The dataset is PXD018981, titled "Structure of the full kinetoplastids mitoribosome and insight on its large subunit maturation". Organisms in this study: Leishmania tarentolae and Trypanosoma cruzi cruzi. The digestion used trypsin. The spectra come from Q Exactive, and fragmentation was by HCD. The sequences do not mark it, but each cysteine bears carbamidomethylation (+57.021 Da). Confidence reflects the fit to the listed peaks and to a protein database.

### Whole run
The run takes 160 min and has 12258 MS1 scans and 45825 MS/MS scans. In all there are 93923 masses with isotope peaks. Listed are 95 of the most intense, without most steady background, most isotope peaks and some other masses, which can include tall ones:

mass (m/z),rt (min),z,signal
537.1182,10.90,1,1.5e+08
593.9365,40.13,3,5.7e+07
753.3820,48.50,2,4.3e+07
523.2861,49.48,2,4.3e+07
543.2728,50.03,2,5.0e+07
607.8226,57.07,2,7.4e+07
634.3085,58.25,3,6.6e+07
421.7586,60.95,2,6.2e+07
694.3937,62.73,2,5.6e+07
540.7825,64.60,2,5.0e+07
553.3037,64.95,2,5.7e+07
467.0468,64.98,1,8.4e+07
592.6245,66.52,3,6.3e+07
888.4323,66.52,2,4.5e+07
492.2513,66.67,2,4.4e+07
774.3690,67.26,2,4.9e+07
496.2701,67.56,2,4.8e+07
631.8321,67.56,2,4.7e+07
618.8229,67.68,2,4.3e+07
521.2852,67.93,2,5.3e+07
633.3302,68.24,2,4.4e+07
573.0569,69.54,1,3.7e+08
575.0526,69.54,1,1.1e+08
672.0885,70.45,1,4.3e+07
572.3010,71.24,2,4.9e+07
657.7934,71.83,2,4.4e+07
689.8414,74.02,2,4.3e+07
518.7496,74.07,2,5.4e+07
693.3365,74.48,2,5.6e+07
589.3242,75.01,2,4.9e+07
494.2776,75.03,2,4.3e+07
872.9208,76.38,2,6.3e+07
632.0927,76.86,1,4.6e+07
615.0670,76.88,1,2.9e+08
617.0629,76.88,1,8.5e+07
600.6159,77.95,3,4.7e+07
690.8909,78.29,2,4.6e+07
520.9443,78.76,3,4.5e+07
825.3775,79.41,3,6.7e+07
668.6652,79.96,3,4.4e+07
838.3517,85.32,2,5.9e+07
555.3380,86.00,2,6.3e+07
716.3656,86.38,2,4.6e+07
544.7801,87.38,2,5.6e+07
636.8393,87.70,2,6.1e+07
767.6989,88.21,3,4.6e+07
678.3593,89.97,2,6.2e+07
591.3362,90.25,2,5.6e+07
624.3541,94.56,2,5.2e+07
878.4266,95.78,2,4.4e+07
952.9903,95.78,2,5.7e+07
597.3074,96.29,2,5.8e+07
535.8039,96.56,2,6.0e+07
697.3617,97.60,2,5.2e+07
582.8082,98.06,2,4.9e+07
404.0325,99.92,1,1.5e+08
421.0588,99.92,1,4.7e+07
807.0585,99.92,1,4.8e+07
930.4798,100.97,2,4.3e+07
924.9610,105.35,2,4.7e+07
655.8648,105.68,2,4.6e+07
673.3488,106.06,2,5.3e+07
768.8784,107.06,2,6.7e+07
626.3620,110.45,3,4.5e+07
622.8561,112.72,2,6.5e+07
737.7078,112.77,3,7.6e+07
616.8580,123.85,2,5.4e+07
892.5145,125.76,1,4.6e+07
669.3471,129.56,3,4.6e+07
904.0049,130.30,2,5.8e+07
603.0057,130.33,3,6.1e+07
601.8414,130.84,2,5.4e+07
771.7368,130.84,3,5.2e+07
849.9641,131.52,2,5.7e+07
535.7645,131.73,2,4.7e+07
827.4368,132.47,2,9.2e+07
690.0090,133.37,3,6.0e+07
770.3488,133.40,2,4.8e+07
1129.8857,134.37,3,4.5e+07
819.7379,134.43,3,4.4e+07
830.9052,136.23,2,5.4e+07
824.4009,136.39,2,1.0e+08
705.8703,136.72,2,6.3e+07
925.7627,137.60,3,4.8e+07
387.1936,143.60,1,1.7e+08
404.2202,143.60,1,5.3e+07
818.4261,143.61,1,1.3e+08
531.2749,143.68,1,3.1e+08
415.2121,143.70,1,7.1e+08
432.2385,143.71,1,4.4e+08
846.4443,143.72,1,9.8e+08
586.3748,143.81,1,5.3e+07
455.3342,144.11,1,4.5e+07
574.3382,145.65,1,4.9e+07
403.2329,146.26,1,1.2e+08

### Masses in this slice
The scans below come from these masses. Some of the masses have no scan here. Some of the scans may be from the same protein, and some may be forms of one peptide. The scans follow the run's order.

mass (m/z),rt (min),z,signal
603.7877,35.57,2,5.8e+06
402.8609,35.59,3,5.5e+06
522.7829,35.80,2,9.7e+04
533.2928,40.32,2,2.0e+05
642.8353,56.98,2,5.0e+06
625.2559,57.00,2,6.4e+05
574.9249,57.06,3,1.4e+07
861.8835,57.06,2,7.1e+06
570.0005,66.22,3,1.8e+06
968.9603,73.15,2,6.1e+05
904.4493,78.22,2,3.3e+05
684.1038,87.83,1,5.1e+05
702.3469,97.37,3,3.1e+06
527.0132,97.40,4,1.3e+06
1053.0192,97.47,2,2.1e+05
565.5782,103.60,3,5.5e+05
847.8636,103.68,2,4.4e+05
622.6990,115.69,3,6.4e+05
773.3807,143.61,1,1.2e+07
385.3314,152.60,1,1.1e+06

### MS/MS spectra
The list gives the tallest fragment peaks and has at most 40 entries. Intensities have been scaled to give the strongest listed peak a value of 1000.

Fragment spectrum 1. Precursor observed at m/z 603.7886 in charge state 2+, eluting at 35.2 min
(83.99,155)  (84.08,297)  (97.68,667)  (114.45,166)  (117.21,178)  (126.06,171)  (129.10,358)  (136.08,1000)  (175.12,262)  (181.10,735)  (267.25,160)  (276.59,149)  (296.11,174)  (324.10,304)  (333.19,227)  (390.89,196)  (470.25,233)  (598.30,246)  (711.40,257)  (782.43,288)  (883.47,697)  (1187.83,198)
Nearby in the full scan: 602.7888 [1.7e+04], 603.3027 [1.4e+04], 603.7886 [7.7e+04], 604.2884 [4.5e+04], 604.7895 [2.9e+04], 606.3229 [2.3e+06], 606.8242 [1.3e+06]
Marked peaks: y1 175.12; y3 333.19; y4 470.25; y5 598.30; y6 711.40; y7 782.43; y8 883.47; b2 324.10; a2 296.11; immonium Y 136.08
Proposed peptides:
1) YCTALQHASR - 0.99

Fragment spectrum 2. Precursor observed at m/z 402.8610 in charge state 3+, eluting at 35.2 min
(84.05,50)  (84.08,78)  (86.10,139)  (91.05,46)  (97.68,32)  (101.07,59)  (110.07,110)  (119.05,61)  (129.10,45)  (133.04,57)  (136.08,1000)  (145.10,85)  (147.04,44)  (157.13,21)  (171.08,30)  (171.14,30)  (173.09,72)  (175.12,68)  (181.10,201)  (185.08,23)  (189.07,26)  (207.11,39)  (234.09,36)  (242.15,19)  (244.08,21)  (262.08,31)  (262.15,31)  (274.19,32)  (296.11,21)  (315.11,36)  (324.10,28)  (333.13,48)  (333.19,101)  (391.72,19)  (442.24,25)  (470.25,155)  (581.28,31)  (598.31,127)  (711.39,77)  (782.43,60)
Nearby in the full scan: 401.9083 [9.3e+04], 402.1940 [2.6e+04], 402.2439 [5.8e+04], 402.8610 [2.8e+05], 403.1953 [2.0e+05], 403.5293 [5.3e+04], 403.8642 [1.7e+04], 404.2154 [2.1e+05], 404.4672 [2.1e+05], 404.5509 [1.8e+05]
Same neutral mass as scan 1, at another charge and at about the same time. Recurring here: that scan's b2, y1, y3, y4, y5, y6 and y7.
Marked peaks: y1 175.12; y2 262.15; y3 333.19; y4 470.25; y5 598.31; y6 711.39; y7 782.43; y7^2+ 391.72; y8^2+ 442.24; b2 324.10; y5-NH3 581.28; a2 296.11; TA-CO internal 145.10; TA internal 173.09; CT-CO internal 234.09; LQ internal 242.15; CT-H2O internal 244.08; CT internal 262.08; CTA-H2O internal 315.11; CTA internal 333.13; immonium Q-NH3 84.05; immonium L/I 86.10; immonium Q 101.07; immonium H 110.07; immonium C(cam) 133.04; immonium Y 136.08
Proposed peptides:
1) YCTALQHASR - 0.99

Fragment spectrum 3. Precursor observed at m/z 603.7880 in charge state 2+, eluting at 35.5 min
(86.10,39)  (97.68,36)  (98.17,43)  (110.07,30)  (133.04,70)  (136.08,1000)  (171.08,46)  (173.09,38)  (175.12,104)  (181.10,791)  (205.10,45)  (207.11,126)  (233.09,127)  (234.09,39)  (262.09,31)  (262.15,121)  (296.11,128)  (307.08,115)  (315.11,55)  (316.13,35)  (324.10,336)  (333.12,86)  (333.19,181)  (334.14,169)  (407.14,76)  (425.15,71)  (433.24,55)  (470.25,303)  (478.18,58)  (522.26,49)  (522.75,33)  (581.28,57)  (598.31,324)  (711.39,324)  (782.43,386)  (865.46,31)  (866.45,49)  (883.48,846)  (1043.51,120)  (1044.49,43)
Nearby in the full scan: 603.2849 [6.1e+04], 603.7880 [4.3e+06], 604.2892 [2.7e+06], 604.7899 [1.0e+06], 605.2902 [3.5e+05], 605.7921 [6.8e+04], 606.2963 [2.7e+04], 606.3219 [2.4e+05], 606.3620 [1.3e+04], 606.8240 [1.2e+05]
Same neutral mass as scan 2, at another charge and at about the same time. Recurring here: that scan's b2, y1, y2, y3, y4, y5, y6 and y7.
Marked peaks: y1 175.12; y2 262.15; y3 333.19; y4 470.25; y5 598.31; y6 711.39; y7 782.43; y8 883.48; y9 1043.51; y9^2+ 522.26; b2 324.10; b3 425.15; y5-NH3 581.28; y8-H2O 865.46; y8-NH3 866.45; y8-H2O^2+ 433.24; b3-H2O 407.14; b4-H2O 478.18; a2 296.11; TA internal 173.09; CT-CO internal 234.09; CT internal 262.09; CTA-H2O internal 315.11; CTA internal 333.12; immonium L/I 86.10; immonium H 110.07; immonium C(cam) 133.04; immonium Y 136.08
Proposed peptides:
1) YCTALQHASR - 0.99

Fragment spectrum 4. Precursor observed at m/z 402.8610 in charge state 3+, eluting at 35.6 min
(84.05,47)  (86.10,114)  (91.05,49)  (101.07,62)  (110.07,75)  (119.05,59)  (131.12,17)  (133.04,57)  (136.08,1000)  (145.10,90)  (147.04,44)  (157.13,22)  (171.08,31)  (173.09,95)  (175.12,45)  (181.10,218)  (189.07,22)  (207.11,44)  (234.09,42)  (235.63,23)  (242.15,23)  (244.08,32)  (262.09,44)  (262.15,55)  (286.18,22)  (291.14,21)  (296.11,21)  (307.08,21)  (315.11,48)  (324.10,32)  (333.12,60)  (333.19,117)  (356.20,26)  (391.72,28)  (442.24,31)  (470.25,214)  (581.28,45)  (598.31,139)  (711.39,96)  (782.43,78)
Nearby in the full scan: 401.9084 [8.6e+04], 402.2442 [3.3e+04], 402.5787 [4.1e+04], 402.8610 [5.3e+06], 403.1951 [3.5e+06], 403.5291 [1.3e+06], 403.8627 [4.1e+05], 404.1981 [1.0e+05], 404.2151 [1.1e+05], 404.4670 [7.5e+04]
The same precursor as scan 2 and at about the same time. The peaks in common include scan 2's y2, y3, y4, y5, y6, y7, y7^2+ and y8^2+.
Marked peaks: y1 175.12; y2 262.15; y3 333.19; y4 470.25; y4^2+ 235.63; y5 598.31; y6 711.39; y6^2+ 356.20; y7 782.43; y7^2+ 391.72; y8^2+ 442.24; b2 324.10; y5-NH3 581.28; y5-NH3^2+ 291.14; a2 296.11; TA-CO internal 145.10; TA internal 173.09; CT-CO internal 234.09; LQ internal 242.15; CT-H2O internal 244.08; CT internal 262.09; TAL internal 286.18; CTA-H2O internal 315.11; CTA internal 333.12; immonium Q-NH3 84.05; immonium L/I 86.10; immonium Q 101.07; immonium H 110.07; immonium C(cam) 133.04; immonium Y 136.08
Proposed peptides:
1) YCTALQHASR - 0.99

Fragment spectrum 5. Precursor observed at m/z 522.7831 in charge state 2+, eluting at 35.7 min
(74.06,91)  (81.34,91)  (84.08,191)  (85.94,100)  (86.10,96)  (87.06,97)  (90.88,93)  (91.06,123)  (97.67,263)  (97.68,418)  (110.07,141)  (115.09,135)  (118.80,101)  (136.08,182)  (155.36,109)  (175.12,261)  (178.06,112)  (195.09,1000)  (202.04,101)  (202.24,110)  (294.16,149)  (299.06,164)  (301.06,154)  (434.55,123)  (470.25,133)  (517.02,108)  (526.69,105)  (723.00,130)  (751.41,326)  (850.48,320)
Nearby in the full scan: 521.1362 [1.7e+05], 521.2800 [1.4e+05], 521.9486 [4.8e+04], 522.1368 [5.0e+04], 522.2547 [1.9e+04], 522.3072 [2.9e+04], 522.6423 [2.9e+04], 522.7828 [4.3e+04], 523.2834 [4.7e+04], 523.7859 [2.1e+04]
Marked peaks: y1 175.12; y6 751.41; y7 850.48; b2 195.09; b3 294.16; immonium T 74.06; immonium L/I 86.10; immonium H 110.07; immonium Y 136.08
Proposed peptides:
1) GHVAYITQR - 0.90

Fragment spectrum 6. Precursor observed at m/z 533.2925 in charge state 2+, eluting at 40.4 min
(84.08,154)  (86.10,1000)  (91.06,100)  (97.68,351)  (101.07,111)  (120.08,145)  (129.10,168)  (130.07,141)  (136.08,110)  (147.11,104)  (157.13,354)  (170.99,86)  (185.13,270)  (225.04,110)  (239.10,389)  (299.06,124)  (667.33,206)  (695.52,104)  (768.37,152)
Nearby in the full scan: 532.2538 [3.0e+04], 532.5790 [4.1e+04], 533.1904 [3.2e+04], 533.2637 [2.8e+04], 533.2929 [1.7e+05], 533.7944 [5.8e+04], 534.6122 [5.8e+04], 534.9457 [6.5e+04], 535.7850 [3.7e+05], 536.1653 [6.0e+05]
Marked peaks: y1 147.11; y7 667.33; y8 768.37; b2 185.13; y1-H2O 129.10; a2 157.13; immonium K-NH3 84.08; immonium L/I 86.10
Proposed peptides:
1) LALTGSSTTSK - 0.90

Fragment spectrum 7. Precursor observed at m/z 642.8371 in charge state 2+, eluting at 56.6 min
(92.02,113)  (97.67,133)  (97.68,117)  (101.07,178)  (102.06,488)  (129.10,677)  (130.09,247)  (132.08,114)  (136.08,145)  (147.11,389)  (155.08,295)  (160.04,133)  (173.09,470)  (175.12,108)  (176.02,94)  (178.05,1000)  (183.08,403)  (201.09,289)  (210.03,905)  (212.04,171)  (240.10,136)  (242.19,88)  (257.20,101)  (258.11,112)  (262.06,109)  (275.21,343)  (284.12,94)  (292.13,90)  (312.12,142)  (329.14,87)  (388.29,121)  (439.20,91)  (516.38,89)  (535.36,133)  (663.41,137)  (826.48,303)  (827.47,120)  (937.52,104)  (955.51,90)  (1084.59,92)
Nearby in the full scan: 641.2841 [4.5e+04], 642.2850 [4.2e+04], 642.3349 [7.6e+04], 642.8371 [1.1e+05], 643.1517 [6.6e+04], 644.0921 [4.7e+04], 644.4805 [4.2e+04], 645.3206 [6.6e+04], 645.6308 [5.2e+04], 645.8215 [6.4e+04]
Marked peaks: y1 147.11; y2 275.21; y3 388.29; y4 535.36; y5 663.41; y6 826.48; b2 201.09; y1-H2O 129.10; y1-NH3 130.09; y2-H2O 257.20; y7-NH3 937.52; b2-H2O 183.08; b3-H2O 312.12; a1 102.06; a2 173.09; EQ-H2O internal 240.10; IK internal 242.19; EQ internal 258.11; QY internal 292.13; YQF internal 439.20; immonium Q 101.07; immonium Y 136.08
Proposed peptides:
1) EAEQYQFIKK via the M+1 peak - 0.90

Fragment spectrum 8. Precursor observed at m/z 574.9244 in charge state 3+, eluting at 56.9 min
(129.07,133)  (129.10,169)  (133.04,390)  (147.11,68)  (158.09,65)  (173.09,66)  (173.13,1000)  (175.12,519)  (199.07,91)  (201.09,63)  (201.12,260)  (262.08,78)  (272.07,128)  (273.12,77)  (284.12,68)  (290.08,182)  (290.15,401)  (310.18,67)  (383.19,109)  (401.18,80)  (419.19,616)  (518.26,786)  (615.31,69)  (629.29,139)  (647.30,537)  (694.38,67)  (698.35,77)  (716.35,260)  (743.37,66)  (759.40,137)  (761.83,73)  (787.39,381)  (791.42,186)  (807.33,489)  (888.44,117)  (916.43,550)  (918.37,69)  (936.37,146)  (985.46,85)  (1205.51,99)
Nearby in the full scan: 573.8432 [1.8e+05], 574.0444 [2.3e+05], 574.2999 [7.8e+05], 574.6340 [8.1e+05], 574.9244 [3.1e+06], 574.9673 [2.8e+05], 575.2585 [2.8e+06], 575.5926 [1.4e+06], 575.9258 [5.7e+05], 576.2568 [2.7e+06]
Marked peaks: y1 175.12; y2 290.15; y3 419.19; y4 518.26; y5 647.30; y6 807.33; y7 936.37; y12^2+ 761.83; b2 201.12; b5 615.31; b6 716.35; b7 787.39; b8 916.43; b10 1205.51; y1-NH3 158.09; y2-NH3 273.12; y3-H2O 401.18; y5-H2O 629.29; y7-H2O 918.37; b6-H2O 698.35; a2 173.13; a7 759.40; a8 888.44; TA internal 173.09; AE internal 201.09; EC-CO internal 262.08; EC-H2O internal 272.07; EC internal 290.08; immonium C(cam) 133.04
Proposed peptides:
1) SLERETAECEVEDR - 0.99

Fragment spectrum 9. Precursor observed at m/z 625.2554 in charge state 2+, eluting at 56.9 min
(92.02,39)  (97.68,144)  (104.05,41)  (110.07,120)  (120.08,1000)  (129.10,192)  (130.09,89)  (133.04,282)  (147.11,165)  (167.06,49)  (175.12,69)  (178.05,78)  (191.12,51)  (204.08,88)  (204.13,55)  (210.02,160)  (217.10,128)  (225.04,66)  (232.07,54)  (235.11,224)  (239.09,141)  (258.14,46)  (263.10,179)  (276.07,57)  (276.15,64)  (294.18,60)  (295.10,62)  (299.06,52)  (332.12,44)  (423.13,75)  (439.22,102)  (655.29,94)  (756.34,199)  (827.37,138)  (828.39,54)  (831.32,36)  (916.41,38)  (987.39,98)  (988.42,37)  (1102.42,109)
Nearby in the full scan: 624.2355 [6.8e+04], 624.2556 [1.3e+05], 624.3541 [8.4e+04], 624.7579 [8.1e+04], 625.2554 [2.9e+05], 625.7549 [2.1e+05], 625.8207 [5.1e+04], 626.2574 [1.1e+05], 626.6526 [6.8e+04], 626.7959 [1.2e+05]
Marked peaks: y1 147.11; y2 276.15; y3 439.22; y5 655.29; y6 756.34; y7 827.37; y9 1102.42; b2 263.10; b3 423.13; y1-H2O 129.10; y1-NH3 130.09; y2-H2O 258.14; a2 235.11; CA-CO internal 204.08; CA internal 232.07; DC internal 276.07; immonium F 120.08; immonium C(cam) 133.04
Proposed peptides:
1) FDCATTDYEK - 0.99

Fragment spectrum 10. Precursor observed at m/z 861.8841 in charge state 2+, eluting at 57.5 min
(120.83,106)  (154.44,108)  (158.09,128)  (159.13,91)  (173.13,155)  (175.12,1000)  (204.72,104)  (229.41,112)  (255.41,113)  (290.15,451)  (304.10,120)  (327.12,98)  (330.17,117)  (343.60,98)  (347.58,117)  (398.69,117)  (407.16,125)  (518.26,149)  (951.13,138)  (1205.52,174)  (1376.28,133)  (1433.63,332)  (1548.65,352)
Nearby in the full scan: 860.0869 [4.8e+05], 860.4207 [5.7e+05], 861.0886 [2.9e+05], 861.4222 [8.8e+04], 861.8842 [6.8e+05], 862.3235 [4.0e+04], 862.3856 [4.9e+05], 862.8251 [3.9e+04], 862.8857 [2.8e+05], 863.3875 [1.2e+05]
Same neutral mass as scan 8, in a different charge state. The peaks in common include that scan's b10, y1, y2 and y4.
Marked peaks: y1 175.12; y2 290.15; y4 518.26; b3 330.17; b10 1205.52; b12 1433.63; b13 1548.65; y1-NH3 158.09; a2 173.13
Proposed peptides:
1) SLERETAECEVEDR - 0.90

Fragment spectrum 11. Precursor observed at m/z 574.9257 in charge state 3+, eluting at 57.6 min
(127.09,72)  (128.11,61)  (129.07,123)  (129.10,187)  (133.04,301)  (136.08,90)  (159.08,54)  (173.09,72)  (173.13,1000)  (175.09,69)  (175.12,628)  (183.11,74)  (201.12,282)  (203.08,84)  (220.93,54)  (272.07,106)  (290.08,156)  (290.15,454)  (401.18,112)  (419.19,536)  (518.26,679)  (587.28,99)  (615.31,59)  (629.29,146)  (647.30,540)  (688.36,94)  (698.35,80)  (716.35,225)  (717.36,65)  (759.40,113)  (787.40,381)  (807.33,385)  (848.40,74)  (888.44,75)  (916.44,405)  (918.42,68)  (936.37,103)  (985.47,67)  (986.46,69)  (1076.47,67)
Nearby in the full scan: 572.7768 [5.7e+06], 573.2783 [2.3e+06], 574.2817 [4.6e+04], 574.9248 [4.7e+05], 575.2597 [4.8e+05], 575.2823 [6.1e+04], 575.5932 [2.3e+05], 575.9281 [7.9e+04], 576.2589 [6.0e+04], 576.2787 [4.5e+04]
The same neutral mass as scan 10, at another charge and at about the same time. Shared peaks include scan 10's y1, y2 and y4.
Marked peaks: y1 175.12; y2 290.15; y3 419.19; y4 518.26; y5 647.30; y6 807.33; y7 936.37; b2 201.12; b5 615.31; b7 787.40; b8 916.44; b9 1076.47; y3-H2O 401.18; y5-H2O 629.29; b2-H2O 183.11; b6-H2O 698.35; a2 173.13; a7 759.40; a8 888.44; TA internal 173.09; EC-H2O internal 272.07; EC internal 290.08; immonium C(cam) 133.04
Proposed peptides:
1) SLERETAECEVEDR - 0.99

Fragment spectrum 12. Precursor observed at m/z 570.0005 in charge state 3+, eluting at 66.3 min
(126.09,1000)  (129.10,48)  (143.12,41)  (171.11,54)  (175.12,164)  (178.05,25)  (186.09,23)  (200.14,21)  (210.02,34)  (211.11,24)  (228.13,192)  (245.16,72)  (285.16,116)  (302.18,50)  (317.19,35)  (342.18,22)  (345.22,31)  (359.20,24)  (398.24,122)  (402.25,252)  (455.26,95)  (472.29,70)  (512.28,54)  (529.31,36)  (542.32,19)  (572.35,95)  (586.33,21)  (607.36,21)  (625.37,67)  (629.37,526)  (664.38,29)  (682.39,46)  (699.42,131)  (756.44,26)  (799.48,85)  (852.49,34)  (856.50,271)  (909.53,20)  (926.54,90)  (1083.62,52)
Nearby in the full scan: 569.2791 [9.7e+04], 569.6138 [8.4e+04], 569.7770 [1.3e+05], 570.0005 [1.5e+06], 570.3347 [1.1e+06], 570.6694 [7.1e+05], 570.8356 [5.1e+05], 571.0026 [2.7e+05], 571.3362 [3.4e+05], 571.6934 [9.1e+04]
Marked peaks: -
Proposed peptides: no peptide assigned

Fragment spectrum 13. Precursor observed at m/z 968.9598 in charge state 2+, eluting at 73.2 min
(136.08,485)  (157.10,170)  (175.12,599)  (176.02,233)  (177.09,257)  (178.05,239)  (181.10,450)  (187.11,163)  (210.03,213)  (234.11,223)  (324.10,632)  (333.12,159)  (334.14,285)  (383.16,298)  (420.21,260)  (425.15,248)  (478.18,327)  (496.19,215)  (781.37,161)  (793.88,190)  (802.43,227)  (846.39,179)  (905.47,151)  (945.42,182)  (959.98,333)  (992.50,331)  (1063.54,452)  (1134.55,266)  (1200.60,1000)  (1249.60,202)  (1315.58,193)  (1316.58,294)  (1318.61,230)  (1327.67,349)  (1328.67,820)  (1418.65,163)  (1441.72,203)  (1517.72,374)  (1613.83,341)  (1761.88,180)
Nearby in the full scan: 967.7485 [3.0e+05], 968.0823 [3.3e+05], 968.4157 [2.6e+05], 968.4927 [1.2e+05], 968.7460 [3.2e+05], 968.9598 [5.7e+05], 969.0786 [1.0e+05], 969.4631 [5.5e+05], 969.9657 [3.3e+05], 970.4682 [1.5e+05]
Relative to scan 1, this peptide measures about 730.34 Da heavier. Recurring here: scan 1's b2. Shifted by that mass: that scan's y1 to 905.47 (y9 here), y3 to 1063.54 (y11 here), y4 to 1200.60 (y12 here), y5 to 1328.67 (y13 here), y6 to 1441.72 (y14 here).
Marked peaks: y2 177.09; y3 234.11; y5 420.21; y9 905.47; y10 992.50; y11 1063.54; y12 1200.60; y13 1328.67; y14 1441.72; y16 1613.83; b2 324.10; b3 425.15; b4 496.19; b8 945.42; b12 1418.65; b13 1517.72; b4-H2O 478.18; b14-H2O^2+ 793.88; precursor-H2O^2+ 959.98; VG internal 157.10; VS internal 187.11; CTA internal 333.12; immonium Y 136.08
Proposed peptides:
1) YCTALQHASRETVSVGSA - 0.99

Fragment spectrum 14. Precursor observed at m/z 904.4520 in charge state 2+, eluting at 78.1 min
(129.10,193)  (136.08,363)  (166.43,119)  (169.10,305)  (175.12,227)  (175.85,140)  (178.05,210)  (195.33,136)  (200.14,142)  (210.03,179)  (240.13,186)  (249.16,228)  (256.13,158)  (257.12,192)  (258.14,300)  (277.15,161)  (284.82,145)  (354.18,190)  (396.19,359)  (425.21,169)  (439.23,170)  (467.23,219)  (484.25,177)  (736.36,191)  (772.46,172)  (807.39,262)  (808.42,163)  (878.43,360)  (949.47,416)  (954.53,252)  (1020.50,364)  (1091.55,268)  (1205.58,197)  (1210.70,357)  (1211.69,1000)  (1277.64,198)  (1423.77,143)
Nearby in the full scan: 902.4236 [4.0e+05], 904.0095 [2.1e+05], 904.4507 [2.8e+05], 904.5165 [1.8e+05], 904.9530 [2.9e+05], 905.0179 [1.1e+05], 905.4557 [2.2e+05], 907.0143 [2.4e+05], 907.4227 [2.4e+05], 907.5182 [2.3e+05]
Marked peaks: y1 175.12; y8 736.36; y9 807.39; y10 878.43; y11 949.47; y12 1020.50; y13 1091.55; y14 1205.58; b2 277.15; a2 249.16; PAA internal 240.13; SPA internal 256.13; AAN internal 257.12; PAAN internal 354.18; PAANA internal 425.21; immonium Y 136.08
Proposed peptides:
1) YLSPAANAAAAAGSTSASAR - 0.90

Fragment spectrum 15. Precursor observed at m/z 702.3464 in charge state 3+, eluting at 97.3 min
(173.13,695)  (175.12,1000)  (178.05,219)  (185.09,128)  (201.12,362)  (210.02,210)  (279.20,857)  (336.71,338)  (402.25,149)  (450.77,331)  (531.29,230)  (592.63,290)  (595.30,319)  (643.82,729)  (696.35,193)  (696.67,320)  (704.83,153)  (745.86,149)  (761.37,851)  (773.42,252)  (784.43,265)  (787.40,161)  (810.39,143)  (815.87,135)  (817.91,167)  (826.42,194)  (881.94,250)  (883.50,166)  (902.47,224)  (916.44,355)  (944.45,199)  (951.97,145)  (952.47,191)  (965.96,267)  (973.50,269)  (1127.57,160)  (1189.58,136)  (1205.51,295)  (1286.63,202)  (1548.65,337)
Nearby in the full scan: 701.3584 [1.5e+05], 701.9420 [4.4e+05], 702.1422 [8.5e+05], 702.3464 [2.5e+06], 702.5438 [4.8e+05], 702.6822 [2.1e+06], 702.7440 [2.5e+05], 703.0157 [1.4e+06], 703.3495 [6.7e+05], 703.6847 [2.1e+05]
Compared with scan 11, the neutral mass is about 382.26 Da heavier. Recurring here: scan 11's b2, b7, b8 and y1.
Marked peaks: y1 175.12; y4^2+ 279.20; y5^2+ 336.71; y7^2+ 450.77; y9^2+ 595.30; y12^2+ 745.86; y13^2+ 810.39; y14^3+ 592.63; b2 201.12; b7 787.40; b8 916.44; b10 1205.51; b13 1548.65; b16^2+ 965.96; y6-NH3 784.43; y7-NH3 883.50; y15-NH3^2+ 944.45; a2 173.13; precursor-H2O^3+ 696.35; precursor-NH3^3+ 696.67
Proposed peptides:
1) SLERETAECEVEDRLLR - 0.99

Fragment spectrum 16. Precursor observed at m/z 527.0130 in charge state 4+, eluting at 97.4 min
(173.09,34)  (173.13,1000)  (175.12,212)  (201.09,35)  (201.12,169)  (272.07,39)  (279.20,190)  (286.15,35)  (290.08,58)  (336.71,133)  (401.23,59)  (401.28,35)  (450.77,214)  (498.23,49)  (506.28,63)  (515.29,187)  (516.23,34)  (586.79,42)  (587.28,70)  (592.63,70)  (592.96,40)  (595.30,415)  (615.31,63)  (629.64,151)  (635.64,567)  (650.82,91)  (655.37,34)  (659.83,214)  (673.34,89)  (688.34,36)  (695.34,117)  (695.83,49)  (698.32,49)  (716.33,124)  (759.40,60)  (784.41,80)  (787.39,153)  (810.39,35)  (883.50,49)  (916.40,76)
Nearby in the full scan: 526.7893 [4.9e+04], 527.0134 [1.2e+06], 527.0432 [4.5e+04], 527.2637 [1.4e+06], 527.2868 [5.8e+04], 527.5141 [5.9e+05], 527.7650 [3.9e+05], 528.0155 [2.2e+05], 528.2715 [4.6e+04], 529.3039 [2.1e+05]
The same neutral mass as scan 15, in a different charge state and at about the same time. The peaks in common include scan 15's b7, y1, y4^2+, y5^2+, y7^2+, y9^2+, y13^2+ and y14^3+.
Marked peaks: y1 175.12; y3 401.28; y4^2+ 279.20; y5^2+ 336.71; y7^2+ 450.77; y8^2+ 515.29; y9^2+ 595.30; y10^2+ 659.83; y11^2+ 695.34; y13^2+ 810.39; y14^3+ 592.63; y15^3+ 635.64; y16^3+ 673.34; b2 201.12; b5 615.31; b7 787.39; y7-NH3 883.50; y8-H2O^2+ 506.28; y9-NH3^2+ 586.79; y10-H2O^2+ 650.82; a2 173.13; a7 759.40; AE internal 201.09; EC-H2O internal 272.07; ER internal 286.15; EC internal 290.08
Proposed peptides:
1) SLERETAECEVEDRLLR - 0.99

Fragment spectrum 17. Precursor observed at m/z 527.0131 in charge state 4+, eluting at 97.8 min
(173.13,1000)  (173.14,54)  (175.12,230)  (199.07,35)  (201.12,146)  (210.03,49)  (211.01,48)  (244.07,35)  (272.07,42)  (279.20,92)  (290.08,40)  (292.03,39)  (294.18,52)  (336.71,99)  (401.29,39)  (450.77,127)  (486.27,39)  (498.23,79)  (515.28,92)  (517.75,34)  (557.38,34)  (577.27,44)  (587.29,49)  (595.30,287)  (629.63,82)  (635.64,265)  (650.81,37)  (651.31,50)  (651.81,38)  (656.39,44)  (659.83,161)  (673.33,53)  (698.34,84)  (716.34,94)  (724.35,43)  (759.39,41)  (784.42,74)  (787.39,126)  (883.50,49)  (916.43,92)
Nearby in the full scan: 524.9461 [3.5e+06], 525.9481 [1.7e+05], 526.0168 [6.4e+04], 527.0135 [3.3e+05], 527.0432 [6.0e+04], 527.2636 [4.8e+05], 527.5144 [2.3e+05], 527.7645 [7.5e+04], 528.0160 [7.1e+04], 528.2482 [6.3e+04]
Same precursor as scan 16 and at about the same time. Shared peaks include that scan's y4^2+, y5^2+, y7^2+, y8^2+, y9^2+, y10^2+, y15^3+ and y16^3+.
Marked peaks: y1 175.12; y3 401.29; y4 557.38; y4^2+ 279.20; y5^2+ 336.71; y7^2+ 450.77; y8^2+ 515.28; y9^2+ 595.30; y10^2+ 659.83; y15^3+ 635.64; y16^3+ 673.33; b2 201.12; b4 486.27; b7 787.39; b8 916.43; y6-NH3 784.42; y7-NH3 883.50; y10-H2O^2+ 650.81; y10-NH3^2+ 651.31; b6-H2O 698.34; a2 173.13; EC-H2O internal 272.07; EC internal 290.08
Proposed peptides:
1) SLERETAECEVEDRLLR - 0.99

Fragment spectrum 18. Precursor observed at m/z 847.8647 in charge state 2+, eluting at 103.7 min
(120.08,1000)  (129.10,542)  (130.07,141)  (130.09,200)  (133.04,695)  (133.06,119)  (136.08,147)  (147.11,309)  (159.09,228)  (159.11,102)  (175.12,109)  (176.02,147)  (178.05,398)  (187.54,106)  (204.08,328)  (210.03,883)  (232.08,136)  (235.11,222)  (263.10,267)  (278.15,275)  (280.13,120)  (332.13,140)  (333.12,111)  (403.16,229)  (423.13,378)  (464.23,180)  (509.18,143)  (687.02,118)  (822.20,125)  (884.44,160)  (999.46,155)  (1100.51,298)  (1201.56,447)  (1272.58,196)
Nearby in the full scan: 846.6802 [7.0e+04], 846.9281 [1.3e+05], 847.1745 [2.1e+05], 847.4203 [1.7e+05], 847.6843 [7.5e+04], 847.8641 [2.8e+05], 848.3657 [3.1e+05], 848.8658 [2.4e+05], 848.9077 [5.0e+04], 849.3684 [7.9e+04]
Compared with scan 9, the neutral mass is about 445.22 Da heavier. Recurring here: scan 9's b2, b3 and y1. Shifted by that mass: that scan's y3 to 884.44 (y6 here), y5 to 1100.51 (y8 here), y6 to 1201.56 (y9 here), y7 to 1272.58 (y10 here).
Marked peaks: y1 147.11; y2 278.15; y3 464.23; y6 884.44; y7 999.46; y8 1100.51; y9 1201.56; y10 1272.58; b2 263.10; b3 423.13; y1-H2O 129.10; y1-NH3 130.09; a2 235.11; CA-CO internal 204.08; CA internal 232.08; CAT internal 333.12; immonium F 120.08; immonium C(cam) 133.04; immonium Y 136.08; immonium W 159.09
Proposed peptides:
1) FDCATTDYEKWMK - 0.99

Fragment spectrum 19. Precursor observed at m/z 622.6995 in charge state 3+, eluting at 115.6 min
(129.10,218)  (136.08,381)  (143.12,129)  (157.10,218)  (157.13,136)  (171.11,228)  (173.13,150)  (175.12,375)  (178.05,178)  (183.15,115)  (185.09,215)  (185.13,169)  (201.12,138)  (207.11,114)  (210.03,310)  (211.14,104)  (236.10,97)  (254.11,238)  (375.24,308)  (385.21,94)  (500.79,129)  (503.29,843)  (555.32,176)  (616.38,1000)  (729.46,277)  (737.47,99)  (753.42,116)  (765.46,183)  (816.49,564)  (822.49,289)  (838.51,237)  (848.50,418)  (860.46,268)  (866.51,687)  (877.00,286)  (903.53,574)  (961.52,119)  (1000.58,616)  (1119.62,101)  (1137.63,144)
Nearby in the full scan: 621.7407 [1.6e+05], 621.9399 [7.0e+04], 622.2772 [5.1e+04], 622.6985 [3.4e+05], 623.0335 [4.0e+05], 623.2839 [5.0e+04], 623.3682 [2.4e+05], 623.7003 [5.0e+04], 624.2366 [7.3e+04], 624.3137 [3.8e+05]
Marked peaks: -
Proposed peptides: no confident match

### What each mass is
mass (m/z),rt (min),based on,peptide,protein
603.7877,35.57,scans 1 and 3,YCTALQHASR,Uncharacterized protein (A0A640KU21)
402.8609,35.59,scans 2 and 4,YCTALQHASR,Uncharacterized protein (A0A640KU21)
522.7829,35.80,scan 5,GHVAYITQR,Uncharacterized protein (A0A640K9Y7)
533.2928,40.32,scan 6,LALTGSSTTSK,Uncharacterized protein (A0A640K9Y7)
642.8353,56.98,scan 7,EAEQYQFIKK via the M+1 peak,Uncharacterized protein (A0A640KV11)
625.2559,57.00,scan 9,FDCATTDYEK,40S ribosomal protein S15a (A0A640KMH9)
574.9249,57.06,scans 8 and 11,SLERETAECEVEDR,Uncharacterized protein (A0A640KU21)
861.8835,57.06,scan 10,SLERETAECEVEDR,Uncharacterized protein (A0A640KU21)
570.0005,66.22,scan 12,unlabelled,-
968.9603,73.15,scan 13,YCTALQHASRETVSVGSA,Uncharacterized protein (A0A640KU21)
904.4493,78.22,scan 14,YLSPAANAAAAAGSTSASAR,Uncharacterized protein (A0A640K9Y7)
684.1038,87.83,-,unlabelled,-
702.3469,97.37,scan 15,SLERETAECEVEDRLLR,Uncharacterized protein (A0A640KU21)
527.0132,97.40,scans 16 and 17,SLERETAECEVEDRLLR,Uncharacterized protein (A0A640KU21)
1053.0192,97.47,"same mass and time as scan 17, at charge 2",SLERETAECEVEDRLLR,Uncharacterized protein (A0A640KU21)
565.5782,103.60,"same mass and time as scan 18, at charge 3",FDCATTDYEKWMK,40S ribosomal protein S15a (A0A640KMH9)
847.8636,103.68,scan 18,FDCATTDYEKWMK,40S ribosomal protein S15a (A0A640KMH9)
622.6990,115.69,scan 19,unlabelled,-
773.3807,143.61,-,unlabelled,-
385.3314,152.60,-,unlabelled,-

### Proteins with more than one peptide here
- Scans 1, 2, 3, 4, 8, 10, 11, 13, 15, 16 and 17: 4 peptides of Uncharacterized protein (LtaPh_3549900, A0A640KU21). These scans cover residues 986-1020 of its 1020 residues.
- Scans 5, 6 and 14: 3 peptides of Uncharacterized protein (LtaPh_0606600, A0A640K9Y7). These scans cover residues 415-423, 1345-1364 and 1766-1776 of its 2631 residues.
- Scans 9 and 18: 2 peptides of 40S ribosomal protein S15a (LtaPh_2919100, A0A640KMH9). These scans cover residues 79-91 of its 130 residues.